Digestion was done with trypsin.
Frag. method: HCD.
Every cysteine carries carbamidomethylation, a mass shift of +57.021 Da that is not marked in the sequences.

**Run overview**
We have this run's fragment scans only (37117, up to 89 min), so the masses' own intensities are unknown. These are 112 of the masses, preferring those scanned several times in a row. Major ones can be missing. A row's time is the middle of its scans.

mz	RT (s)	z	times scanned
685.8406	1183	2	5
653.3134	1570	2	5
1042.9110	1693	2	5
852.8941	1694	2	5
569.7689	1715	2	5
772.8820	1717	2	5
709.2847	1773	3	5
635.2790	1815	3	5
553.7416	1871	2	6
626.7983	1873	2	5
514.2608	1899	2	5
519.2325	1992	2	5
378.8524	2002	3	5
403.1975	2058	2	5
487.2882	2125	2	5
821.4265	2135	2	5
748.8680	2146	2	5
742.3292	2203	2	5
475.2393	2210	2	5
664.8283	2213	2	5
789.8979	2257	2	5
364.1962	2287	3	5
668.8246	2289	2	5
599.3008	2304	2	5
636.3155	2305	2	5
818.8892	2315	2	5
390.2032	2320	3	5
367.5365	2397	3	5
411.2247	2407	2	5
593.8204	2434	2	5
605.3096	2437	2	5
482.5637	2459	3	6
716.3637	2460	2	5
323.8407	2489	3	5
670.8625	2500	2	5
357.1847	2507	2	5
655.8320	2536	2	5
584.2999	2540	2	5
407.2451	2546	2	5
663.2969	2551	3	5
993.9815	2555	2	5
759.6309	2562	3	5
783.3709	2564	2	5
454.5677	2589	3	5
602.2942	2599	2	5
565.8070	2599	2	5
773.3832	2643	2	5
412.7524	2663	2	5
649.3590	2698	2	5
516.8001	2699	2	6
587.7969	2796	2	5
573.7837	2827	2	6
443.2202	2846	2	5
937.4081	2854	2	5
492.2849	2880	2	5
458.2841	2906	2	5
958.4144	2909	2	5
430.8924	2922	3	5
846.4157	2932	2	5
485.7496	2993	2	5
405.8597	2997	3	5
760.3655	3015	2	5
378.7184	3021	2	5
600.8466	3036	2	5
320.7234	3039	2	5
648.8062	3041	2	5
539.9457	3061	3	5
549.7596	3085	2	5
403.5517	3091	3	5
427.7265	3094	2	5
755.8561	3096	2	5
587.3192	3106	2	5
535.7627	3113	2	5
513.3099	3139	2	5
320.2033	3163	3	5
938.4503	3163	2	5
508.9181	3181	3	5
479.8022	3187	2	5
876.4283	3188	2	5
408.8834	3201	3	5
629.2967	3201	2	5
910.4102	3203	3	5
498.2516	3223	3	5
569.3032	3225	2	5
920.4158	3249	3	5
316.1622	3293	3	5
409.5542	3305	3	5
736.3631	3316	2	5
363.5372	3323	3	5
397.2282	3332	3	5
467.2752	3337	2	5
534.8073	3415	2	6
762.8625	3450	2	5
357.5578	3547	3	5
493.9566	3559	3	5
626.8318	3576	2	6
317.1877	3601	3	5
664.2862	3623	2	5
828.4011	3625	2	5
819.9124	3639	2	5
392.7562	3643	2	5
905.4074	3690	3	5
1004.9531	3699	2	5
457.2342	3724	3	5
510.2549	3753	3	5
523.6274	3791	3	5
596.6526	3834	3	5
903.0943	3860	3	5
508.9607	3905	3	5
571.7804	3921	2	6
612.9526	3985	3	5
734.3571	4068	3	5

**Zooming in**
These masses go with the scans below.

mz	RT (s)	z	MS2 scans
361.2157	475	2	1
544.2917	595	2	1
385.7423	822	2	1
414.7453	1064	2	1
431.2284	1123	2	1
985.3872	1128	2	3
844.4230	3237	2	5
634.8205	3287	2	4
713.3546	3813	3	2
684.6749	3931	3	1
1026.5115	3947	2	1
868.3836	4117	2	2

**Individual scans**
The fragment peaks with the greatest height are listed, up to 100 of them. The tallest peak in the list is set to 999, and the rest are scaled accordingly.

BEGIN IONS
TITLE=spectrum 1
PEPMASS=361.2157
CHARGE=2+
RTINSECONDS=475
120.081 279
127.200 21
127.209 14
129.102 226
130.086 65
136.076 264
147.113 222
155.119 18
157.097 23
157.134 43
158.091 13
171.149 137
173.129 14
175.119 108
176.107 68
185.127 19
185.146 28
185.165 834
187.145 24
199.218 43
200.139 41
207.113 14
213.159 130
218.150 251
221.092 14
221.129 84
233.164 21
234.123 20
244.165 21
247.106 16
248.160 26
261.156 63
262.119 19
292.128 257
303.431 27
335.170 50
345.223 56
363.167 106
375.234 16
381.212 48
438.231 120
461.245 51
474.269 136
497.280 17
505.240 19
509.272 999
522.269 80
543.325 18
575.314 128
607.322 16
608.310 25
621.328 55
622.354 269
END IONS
Matched peaks: y1+ 147.113; y2+ 218.150; y3+ 381.212; y4+ 438.231; y5+ 509.272; y6+ 622.354; b2+ 213.159; b6+ 575.314; y1-H2O+ 129.102; y1-NH3+ 130.086; y2-H2O+ 200.139; a2+ 185.165; int. IA-CO 157.134; int. IA 185.127; int. GY 221.092; int. AGY 292.128; int. AGYA 363.167; immonium Y 136.076
Candidate: VIAGYAK, probability 95%

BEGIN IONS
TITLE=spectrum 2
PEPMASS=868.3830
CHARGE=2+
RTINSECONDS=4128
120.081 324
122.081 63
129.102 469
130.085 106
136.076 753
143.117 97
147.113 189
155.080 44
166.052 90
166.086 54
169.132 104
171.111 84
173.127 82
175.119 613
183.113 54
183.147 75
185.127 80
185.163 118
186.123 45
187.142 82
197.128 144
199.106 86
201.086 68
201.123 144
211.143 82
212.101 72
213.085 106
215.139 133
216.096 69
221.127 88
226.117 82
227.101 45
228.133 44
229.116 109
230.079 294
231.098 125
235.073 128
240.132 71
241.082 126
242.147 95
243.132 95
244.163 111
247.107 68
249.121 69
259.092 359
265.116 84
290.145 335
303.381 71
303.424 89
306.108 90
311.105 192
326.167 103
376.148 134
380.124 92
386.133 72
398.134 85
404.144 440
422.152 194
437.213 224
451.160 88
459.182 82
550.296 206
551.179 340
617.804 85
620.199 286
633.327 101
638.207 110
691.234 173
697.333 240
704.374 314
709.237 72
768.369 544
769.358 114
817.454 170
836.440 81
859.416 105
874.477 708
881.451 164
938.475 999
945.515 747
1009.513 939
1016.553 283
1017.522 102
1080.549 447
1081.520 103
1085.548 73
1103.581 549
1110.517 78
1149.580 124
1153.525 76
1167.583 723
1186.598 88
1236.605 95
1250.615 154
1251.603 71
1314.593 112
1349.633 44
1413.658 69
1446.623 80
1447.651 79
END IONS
Matched peaks: y1+ 175.119; y2+ 290.145; y3+ 437.213; y4+ 550.296; y6+ 768.369; y7+ 881.451; y8+ 938.475; y9+ 1009.513; y10+ 1080.549; y11+ 1167.583; b2+ 259.092; b3+ 422.152; b13+ 1446.623; y11-H2O+ 1149.580; y12-CH4SO+ 1250.615; b2-H2O+ 241.082; b3-H2O+ 404.144; b4-H2O+ 551.179; b5-H2O+ 638.207; a2+ 231.098; int. GL-CO 143.117; int. GL 171.111; int. LS-CO 173.127; int. LS-H2O 183.113; int. LS 201.123; int. M[+15.9949]S 235.073; int. YM[+15.9949] 311.105; int. YM[+15.9949]S-H2O 380.124; int. YM[+15.9949]S 398.134; immonium F 120.081; immonium Y 136.076
Candidate: EEYM[+15.9949]SAAGLSMLFDR, probability 99%

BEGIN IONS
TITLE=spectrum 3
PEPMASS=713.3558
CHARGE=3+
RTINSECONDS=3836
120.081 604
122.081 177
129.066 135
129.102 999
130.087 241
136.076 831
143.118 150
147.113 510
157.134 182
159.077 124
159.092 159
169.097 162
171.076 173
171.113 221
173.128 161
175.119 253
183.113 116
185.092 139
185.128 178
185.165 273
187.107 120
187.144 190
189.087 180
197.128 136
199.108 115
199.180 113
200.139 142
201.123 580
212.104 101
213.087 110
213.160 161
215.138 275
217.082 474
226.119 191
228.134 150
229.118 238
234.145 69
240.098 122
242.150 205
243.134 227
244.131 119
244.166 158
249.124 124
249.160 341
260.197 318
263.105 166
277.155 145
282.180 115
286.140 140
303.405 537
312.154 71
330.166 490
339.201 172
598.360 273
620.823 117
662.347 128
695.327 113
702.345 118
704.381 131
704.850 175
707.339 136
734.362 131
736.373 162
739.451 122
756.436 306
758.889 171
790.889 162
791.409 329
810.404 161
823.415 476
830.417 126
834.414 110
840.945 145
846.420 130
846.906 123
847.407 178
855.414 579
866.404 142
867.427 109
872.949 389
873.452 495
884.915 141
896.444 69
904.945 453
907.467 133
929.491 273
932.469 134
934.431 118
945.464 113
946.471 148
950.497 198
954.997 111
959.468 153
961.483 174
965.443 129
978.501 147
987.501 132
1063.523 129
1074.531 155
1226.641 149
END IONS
Matched peaks: y1+ 147.113; y2+ 260.197; y13++ 790.889; y14++ 855.414; y15++ 904.945; y16++ 961.483; b2+ 217.082; b3+ 330.166; y1-H2O+ 129.102; y1-NH3+ 130.087; y13-CH4SO++ 758.889; y14-CH4SO++ 823.415; y14-NH3++ 846.906; y15-CH4SO++ 872.949; y16-CH4SO++ 929.491; b3-H2O+ 312.154; b15-H2O++ 866.404; a2+ 189.087; y14-NH3++ 13C 847.407; y15-CH4SO++ 13C 873.452
Candidate: TDIVEIM[+15.9949]RENNAM[+15.9949]SLELK, probability 90%

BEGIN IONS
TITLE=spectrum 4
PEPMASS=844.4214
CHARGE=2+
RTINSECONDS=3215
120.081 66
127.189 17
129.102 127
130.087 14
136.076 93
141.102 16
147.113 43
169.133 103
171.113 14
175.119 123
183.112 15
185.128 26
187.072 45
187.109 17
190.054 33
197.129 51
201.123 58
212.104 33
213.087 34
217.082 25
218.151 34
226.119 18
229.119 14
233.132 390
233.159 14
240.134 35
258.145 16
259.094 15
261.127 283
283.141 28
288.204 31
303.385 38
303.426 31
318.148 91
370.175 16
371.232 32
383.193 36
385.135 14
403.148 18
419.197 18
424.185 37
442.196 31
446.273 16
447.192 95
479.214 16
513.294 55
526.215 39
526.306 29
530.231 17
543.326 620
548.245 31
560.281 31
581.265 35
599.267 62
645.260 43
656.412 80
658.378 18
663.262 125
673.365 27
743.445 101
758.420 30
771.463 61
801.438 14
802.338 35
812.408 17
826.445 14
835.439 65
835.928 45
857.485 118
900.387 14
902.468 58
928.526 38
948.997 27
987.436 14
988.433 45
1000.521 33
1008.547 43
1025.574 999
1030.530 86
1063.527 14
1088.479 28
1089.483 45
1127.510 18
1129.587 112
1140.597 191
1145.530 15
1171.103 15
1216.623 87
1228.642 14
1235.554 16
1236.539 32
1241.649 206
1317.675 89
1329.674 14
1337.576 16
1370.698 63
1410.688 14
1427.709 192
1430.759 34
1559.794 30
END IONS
Matched peaks: y1+ 175.119; y2+ 288.204; y4+ 446.273; y5+ 543.326; y6+ 656.412; y7+ 743.445; y8+ 857.485; y9+ 928.526; y10+ 1025.574; y10++ 513.294; y11+ 1140.597; y12+ 1241.649; y13+ 1370.698; y14+ 1427.709; b2+ 261.127; b3+ 318.148; b4+ 447.192; b5+ 548.245; b6+ 663.262; b11+ 1145.530; y5-NH3+ 526.306; y10-NH3+ 1008.547; y14-NH3+ 1410.688; b2-CH4SO+ 197.129; b4-CH4SO+ 383.193; b5-H2O+ 530.231; b6-CH4SO+ 599.267; b6-H2O+ 645.260; b11-H2O+ 1127.510; a2+ 233.132; a4+ 419.197; int. LG 171.113; int. SL-H2O 183.112; int. GE 187.072; int. SL 201.123; int. DP 213.087; int. TD 217.082; int. PAN 283.141; int. PANS 370.175; int. GETD 403.148
Candidate: M[+15.9949]LGETDPANSLPGTIR, probability 99%

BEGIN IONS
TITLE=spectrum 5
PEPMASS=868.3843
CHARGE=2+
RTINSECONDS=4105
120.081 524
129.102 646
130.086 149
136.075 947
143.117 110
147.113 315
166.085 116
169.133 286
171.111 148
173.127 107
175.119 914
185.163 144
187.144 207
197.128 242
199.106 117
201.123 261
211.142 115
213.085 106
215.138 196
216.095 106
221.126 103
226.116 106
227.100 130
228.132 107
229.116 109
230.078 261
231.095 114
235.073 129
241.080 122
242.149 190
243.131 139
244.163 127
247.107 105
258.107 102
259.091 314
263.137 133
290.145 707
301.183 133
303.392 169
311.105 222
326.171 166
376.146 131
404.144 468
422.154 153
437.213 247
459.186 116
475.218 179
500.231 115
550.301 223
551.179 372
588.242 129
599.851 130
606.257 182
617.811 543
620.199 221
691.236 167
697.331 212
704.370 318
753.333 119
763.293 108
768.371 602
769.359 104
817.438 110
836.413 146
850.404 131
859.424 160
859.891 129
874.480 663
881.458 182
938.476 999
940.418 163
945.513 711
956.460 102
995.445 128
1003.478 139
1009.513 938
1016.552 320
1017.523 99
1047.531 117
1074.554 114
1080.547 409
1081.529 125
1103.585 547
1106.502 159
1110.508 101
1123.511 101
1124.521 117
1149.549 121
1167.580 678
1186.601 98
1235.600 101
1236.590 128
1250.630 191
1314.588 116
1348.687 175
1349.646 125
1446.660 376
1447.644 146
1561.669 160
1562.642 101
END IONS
The same precursor as scan 2 and at about the same time. Recurring here: scan 2's y3+, y4+, y6+, y7+, y8+, y9+, y10+ and y11+.
Matched peaks: y1+ 175.119; y2+ 290.145; y3+ 437.213; y4+ 550.301; y6+ 768.371; y7+ 881.458; y8+ 938.476; y9+ 1009.513; y10+ 1080.547; y11+ 1167.580; b2+ 259.091; b3+ 422.154; b14+ 1561.669; b2-H2O+ 241.080; b3-H2O+ 404.144; b4-H2O+ 551.179; a2+ 231.095; int. AGL 242.149; immonium F 120.081; immonium Y 136.075
Candidate: EEYM[+15.9949]SAAGLSMLFDR, probability 99%

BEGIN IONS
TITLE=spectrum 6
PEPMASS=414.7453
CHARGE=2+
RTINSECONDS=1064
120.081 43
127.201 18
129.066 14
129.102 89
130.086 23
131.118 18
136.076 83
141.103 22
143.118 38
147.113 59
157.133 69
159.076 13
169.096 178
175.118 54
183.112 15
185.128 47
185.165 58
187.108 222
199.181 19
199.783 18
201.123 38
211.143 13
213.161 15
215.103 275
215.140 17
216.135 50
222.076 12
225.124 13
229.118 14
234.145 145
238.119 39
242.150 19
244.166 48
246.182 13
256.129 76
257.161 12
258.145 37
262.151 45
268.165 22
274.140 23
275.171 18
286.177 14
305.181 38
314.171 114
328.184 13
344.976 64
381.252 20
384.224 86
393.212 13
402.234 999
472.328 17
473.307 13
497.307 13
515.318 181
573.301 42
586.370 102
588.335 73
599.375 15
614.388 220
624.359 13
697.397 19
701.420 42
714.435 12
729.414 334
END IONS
Matched peaks: y1+ 147.113; y2+ 234.145; y3+ 305.181; y4+ 402.234; y5+ 515.318; y6+ 614.388; y7+ 729.414; b2+ 215.103; b3+ 314.171; y1-H2O+ 129.102; y1-NH3+ 130.086; y2-H2O+ 216.135; y4-H2O+ 384.224; y5-H2O+ 497.307; a2+ 187.108; a3+ 286.177; int. PA-CO 141.103; int. AS 159.076; int. PA 169.096; int. VI-CO 185.165; int. IP 211.143; int. VI 213.161; int. PAS-H2O 238.119; int. PAS 256.129; int. DVI 328.184; int. VIPA 381.252
Candidate: VDVIPASK, probability 99%

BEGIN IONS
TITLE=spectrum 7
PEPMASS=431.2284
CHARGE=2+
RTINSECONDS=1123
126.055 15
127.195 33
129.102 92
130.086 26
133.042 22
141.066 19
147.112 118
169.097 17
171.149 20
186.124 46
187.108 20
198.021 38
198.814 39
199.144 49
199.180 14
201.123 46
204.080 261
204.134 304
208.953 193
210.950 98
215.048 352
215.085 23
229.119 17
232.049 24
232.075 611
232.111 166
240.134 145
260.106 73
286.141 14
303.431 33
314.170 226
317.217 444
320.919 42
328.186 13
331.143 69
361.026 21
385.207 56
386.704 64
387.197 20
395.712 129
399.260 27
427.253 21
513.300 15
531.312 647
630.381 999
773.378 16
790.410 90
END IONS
Matched peaks: y1+ 147.112; y2+ 204.134; y3+ 317.217; y5+ 531.312; y6+ 630.381; y7+ 790.410; y7++ 395.712; b2+ 232.075; b3+ 331.143; y1-H2O+ 129.102; y1-NH3+ 130.086; y2-H2O+ 186.124; y2-NH3+ 187.108; y5-H2O+ 513.300; y7-NH3+ 773.378; y7-H2O++ 386.704; y7-NH3++ 387.197; a2+ 204.080; int. VV-CO 171.149; int. VV 199.144; int. DL-CO 201.123; int. DL 229.119; int. CV-CO 232.111; int. CV 260.106; int. DLG 286.141; int. VVD 314.170; int. VDL 328.186; int. VDLG 385.207; int. VVDL 427.253; immonium C(cam) 133.042
Candidate: ACVVDLGK, probability 99%

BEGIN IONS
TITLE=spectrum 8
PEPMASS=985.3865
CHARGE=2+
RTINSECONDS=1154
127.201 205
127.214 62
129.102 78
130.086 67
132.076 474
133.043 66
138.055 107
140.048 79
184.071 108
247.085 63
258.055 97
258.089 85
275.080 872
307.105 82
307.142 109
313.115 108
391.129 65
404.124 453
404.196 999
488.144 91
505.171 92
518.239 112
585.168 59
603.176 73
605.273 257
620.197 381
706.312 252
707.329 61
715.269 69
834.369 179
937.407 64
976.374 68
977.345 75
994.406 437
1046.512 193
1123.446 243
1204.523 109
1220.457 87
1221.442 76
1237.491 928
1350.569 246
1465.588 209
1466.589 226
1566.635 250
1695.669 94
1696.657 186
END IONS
Matched peaks: y2+ 307.142; y3+ 404.196; y4+ 518.239; y5+ 605.273; y6+ 706.312; y7+ 834.369; y8+ 994.406; y9+ 1123.446; y10+ 1237.491; y11+ 1350.569; y12+ 1465.588; y13+ 1566.635; y14+ 1695.669; b2+ 275.080; b3+ 404.124; b4+ 505.171; b5+ 620.197; b8+ 976.374; y1-H2O+ 129.102; y1-NH3+ 130.086; y10-NH3+ 1220.457; b2-NH3+ 258.055; b4-NH3+ 488.144; b5-NH3+ 603.176; b6-H2O+ 715.269; a2+ 247.085; int. PC 258.089; int. CET 391.129; immonium C(cam) 133.043; y12+ 13C 1466.589
Candidate: NCETDINECQTSNPCK, probability 99%

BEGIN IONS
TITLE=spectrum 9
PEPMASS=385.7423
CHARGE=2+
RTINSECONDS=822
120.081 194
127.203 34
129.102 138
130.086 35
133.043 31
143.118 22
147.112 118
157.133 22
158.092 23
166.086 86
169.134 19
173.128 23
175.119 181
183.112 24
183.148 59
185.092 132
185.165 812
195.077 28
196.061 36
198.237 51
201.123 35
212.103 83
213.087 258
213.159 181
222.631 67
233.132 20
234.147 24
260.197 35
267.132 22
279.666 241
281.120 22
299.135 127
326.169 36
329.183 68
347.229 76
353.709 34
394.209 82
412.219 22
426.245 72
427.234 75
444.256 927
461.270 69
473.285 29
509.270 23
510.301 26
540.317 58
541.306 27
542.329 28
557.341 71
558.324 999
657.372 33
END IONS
Matched peaks: y1+ 147.112; y2+ 260.197; y3+ 347.229; y4+ 461.270; y5+ 558.324; y5++ 279.666; b2+ 213.159; y1-H2O+ 129.102; y1-NH3+ 130.086; y5-H2O+ 540.317; a2+ 185.165; int. SL-CO 173.128; int. SL-H2O 183.112; int. SL 201.123; int. PN 212.103; int. PNS 299.135; int. PNSL 412.219
Candidate: LVPNSLK, probability 85%

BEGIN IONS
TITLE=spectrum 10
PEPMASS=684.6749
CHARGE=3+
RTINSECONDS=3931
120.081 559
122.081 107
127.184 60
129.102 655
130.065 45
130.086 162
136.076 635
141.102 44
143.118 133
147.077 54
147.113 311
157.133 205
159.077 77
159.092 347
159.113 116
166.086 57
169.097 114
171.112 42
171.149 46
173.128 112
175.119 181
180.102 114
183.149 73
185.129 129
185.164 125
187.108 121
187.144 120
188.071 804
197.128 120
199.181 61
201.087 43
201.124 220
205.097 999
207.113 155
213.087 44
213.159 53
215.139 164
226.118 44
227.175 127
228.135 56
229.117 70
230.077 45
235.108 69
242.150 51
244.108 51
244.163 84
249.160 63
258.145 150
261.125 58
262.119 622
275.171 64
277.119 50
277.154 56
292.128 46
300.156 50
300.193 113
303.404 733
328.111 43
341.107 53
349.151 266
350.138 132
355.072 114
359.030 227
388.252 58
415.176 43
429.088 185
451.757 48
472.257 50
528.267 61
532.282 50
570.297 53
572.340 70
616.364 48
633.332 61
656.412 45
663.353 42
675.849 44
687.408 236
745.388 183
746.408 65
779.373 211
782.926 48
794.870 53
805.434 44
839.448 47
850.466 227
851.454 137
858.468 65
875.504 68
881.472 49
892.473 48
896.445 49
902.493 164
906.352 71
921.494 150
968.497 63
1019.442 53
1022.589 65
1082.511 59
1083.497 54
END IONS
Matched peaks: y1+ 147.113; y2+ 275.171; y3+ 388.252; y5+ 616.364; y6+ 687.408; y7+ 850.466; y8+ 921.494; b2+ 185.129; b3+ 300.156; b4+ 415.176; b5+ 528.267; y1-H2O+ 129.102; y1-NH3+ 130.086; y2-NH3+ 258.145; a2+ 157.133; immonium Y 136.076
Candidate: LADDLLSSDNSAYADIIQK, probability 99%

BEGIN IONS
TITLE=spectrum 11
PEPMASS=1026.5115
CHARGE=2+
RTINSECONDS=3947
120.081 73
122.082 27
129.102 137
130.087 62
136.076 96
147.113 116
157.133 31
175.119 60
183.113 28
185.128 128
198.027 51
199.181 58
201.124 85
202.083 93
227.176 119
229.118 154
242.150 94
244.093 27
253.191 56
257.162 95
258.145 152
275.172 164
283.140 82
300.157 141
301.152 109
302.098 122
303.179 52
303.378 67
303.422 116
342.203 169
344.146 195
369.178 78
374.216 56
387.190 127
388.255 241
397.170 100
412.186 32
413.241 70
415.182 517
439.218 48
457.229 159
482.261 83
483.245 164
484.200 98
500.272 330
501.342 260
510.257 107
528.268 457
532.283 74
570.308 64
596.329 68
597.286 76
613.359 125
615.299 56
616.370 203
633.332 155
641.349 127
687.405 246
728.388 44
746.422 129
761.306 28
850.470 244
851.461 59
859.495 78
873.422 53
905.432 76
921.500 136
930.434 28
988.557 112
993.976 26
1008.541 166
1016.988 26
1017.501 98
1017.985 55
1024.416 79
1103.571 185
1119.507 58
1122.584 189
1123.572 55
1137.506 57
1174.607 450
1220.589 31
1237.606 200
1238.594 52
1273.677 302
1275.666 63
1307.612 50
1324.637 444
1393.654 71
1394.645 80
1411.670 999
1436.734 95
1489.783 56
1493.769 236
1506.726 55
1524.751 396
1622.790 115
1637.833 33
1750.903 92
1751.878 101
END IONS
The same neutral mass as scan 10, at another charge and at about the same time. Recurring here: that scan's b5+, y1+, y2+, y3+, y5+, y6+, y7+ and y8+.
Matched peaks: y1+ 147.113; y2+ 275.172; y3+ 388.255; y4+ 501.342; y5+ 616.370; y6+ 687.405; y7+ 850.470; y8+ 921.500; y9+ 1008.541; y10+ 1122.584; y11+ 1237.606; y12+ 1324.637; y13+ 1411.670; y14+ 1524.751; y15+ 1637.833; b2+ 185.128; b3+ 300.157; b4+ 415.182; b5+ 528.268; b6+ 641.349; b7+ 728.388; b9+ 930.434; y1-H2O+ 129.102; y1-NH3+ 130.087; y2-H2O+ 257.162; y2-NH3+ 258.145; y11-NH3+ 1220.589; y12-NH3+ 1307.612; y13-H2O+ 1393.654; y13-NH3+ 1394.645; y14-H2O+ 1506.726; b4-H2O+ 397.170; b5-H2O+ 510.257; a2+ 157.133; a4+ 387.190; a5+ 500.272; a6+ 613.359; prec-H2O++ 1017.501; prec-NH3++ 1017.985; int. LS-H2O 183.113; int. LL-CO 199.181; int. LS 201.124; int. LL 227.176; int. DL 229.118; int. IQ 242.150; int. ADD 302.098; int. DLL 342.203; int. DDL 344.146; int. ADII 413.241; int. DDLL 457.229; immonium Y 136.076
Candidate: LADDLLSSDNSAYADIIQK, probability 99%
Apparently also in the isolation window: NSVGAEGYVADEIITSAAGAR/2 at m/z 1026.01, with y1+ 175.119; b2+ 202.083; b3+ 301.152; y3+ 303.179; y4+ 374.216; y6+ 532.283; y7+ 633.332; y9+ 859.495; y11+ 1103.571; y12+ 1174.607; y13+ 1273.677; y14+ 1436.734; y15+ 1493.769

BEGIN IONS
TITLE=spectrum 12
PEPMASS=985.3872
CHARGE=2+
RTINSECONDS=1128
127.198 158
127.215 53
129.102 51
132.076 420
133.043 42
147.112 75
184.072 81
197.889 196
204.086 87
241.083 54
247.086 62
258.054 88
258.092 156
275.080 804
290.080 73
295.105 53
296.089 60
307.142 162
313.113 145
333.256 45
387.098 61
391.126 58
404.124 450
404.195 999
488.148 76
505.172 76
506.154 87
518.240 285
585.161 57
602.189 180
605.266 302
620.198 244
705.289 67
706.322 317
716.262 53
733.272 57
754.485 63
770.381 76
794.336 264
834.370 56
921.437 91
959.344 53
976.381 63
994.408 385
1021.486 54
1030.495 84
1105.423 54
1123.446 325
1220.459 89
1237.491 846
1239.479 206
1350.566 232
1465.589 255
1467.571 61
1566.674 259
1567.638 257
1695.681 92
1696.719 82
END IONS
Same precursor as scan 8 and at about the same time. Recurring here: that scan's y6+, y7+, y8+, y9+, y10+, y11+, y12+ and y14+.
Matched peaks: y1+ 147.112; y2+ 307.142; y3+ 404.195; y4+ 518.240; y5+ 605.266; y6+ 706.322; y7+ 834.370; y8+ 994.408; y9+ 1123.446; y10+ 1237.491; y11+ 1350.566; y12+ 1465.589; y13+ 1566.674; y14+ 1695.681; b2+ 275.080; b3+ 404.124; b4+ 505.172; b5+ 620.198; b6+ 733.272; b8+ 976.381; y1-H2O+ 129.102; y9-H2O+ 1105.423; y10-NH3+ 1220.459; b2-NH3+ 258.054; b3-NH3+ 387.098; b4-NH3+ 488.148; b5-H2O+ 602.189; b6-NH3+ 716.262; b8-NH3+ 959.344; a2+ 247.086; a6+ 705.289; int. PC 258.092; int. CE 290.080; int. CET 391.126; int. CETD 506.154; immonium C(cam) 133.043
Candidate: NCETDINECQTSNPCK, probability 99%

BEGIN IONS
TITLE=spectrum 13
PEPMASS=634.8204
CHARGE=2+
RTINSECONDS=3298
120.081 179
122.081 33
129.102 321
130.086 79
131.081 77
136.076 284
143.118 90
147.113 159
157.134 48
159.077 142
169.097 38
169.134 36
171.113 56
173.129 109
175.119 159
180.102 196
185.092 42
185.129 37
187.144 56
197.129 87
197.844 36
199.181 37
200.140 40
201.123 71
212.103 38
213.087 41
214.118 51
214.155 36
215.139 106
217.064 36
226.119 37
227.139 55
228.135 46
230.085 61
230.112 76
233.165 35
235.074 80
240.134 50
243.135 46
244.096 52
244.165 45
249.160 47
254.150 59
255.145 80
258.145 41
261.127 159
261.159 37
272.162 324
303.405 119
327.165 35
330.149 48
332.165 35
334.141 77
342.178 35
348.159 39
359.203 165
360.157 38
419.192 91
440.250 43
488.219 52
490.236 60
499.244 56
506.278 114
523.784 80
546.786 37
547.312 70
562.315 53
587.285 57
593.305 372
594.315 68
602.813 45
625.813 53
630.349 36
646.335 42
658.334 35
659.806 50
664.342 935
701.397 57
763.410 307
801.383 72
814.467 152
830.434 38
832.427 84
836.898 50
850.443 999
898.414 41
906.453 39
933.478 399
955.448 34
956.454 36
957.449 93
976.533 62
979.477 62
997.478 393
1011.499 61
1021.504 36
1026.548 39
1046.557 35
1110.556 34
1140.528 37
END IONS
Matched peaks: y1+ 175.119; y3+ 359.203; y4+ 506.278; y5+ 593.305; y6+ 664.342; y7+ 763.410; y8+ 850.443; y9++ 499.244; y10+ 1110.556; b2+ 159.077; b3+ 272.162; b4+ 419.192; b10+ 997.478; y2-NH3+ 255.145; y3-NH3+ 342.178; y6-H2O+ 646.335; y8-H2O+ 832.427; y9-CH4SO+ 933.478; y9-H2O+ 979.477; y9-H2O++ 490.236; y10-CH4SO+ 1046.557; y10-H2O++ 546.786; b3-H2O+ 254.150; b5-H2O+ 488.219; b6-H2O+ 587.285; b7-H2O+ 658.334; a2+ 131.081; a3+ 244.165; prec-H2O++ 625.813; int. VA-CO 143.118; int. AI-CO 157.134; int. VA 171.113; int. SP 185.092; int. AI 185.129; int. M[+15.9949]S-H2O 217.064; int. M[+15.9949]S 235.074; int. SVA-H2O 240.134; int. SVA 258.145; int. IM[+15.9949] 261.127; int. IM[+15.9949]S-H2O 330.149; int. AIM[+15.9949] 332.165; int. M[+15.9949]SV 334.141; int. IM[+15.9949]S 348.159; immonium F 120.081
Candidate: SAIM[+15.9949]SVASFSPR, probability 70%; or SALM[+15.9949]SVASFSPR, probability 30%

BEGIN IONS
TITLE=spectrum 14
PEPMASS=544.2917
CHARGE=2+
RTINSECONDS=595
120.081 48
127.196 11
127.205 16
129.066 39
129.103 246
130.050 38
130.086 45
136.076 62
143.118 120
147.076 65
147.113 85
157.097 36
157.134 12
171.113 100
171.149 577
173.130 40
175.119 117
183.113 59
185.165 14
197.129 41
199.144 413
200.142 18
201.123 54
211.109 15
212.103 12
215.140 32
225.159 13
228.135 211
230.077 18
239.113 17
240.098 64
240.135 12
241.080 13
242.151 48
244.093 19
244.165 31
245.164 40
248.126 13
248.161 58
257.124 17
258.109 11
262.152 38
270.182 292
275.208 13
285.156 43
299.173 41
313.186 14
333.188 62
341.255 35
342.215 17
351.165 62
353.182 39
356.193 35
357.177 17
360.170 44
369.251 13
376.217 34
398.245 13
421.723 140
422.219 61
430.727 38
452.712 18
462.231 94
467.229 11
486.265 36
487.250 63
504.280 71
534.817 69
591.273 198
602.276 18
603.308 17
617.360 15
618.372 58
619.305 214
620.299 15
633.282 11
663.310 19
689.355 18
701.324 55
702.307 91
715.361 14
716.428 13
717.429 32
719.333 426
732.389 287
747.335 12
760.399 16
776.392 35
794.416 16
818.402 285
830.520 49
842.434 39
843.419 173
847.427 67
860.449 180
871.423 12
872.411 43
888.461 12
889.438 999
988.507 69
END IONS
Matched peaks: y1+ 175.119; y2+ 262.152; y3+ 333.188; y4+ 462.231; y5+ 591.273; y6+ 719.333; y6++ 360.170; y7+ 818.402; y8+ 889.438; y9+ 988.507; b2+ 199.144; b3+ 270.182; b4+ 369.251; y6-H2O+ 701.324; y6-NH3+ 702.307; y6-H2O++ 351.165; y8-H2O+ 871.423; y8-NH3+ 872.411; a2+ 171.149; a4+ 341.255; int. VA-CO 143.118; int. VA 171.113; int. VQ 228.135; int. QE-H2O 240.098; int. QE 258.109; int. AVQ 299.173; int. VQE 357.177
Candidate: VVAVQEEASR, probability 99%

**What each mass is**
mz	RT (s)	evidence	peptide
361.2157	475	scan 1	VIAGYAK
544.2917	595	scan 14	VVAVQEEASR
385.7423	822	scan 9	LVPNSLK
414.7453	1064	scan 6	VDVIPASK
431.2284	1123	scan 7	ACVVDLGK
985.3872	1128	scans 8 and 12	NCETDINECQTSNPCK
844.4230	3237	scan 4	M[+15.9949]LGETDPANSLPGTIR
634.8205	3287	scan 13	SAIM[+15.9949]SVASFSPR (I or L uncertain)
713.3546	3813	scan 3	TDIVEIM[+15.9949]RENNAM[+15.9949]SLELK
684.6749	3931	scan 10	LADDLLSSDNSAYADIIQK
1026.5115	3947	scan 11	LADDLLSSDNSAYADIIQK
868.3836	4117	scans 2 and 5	EEYM[+15.9949]SAAGLSMLFDR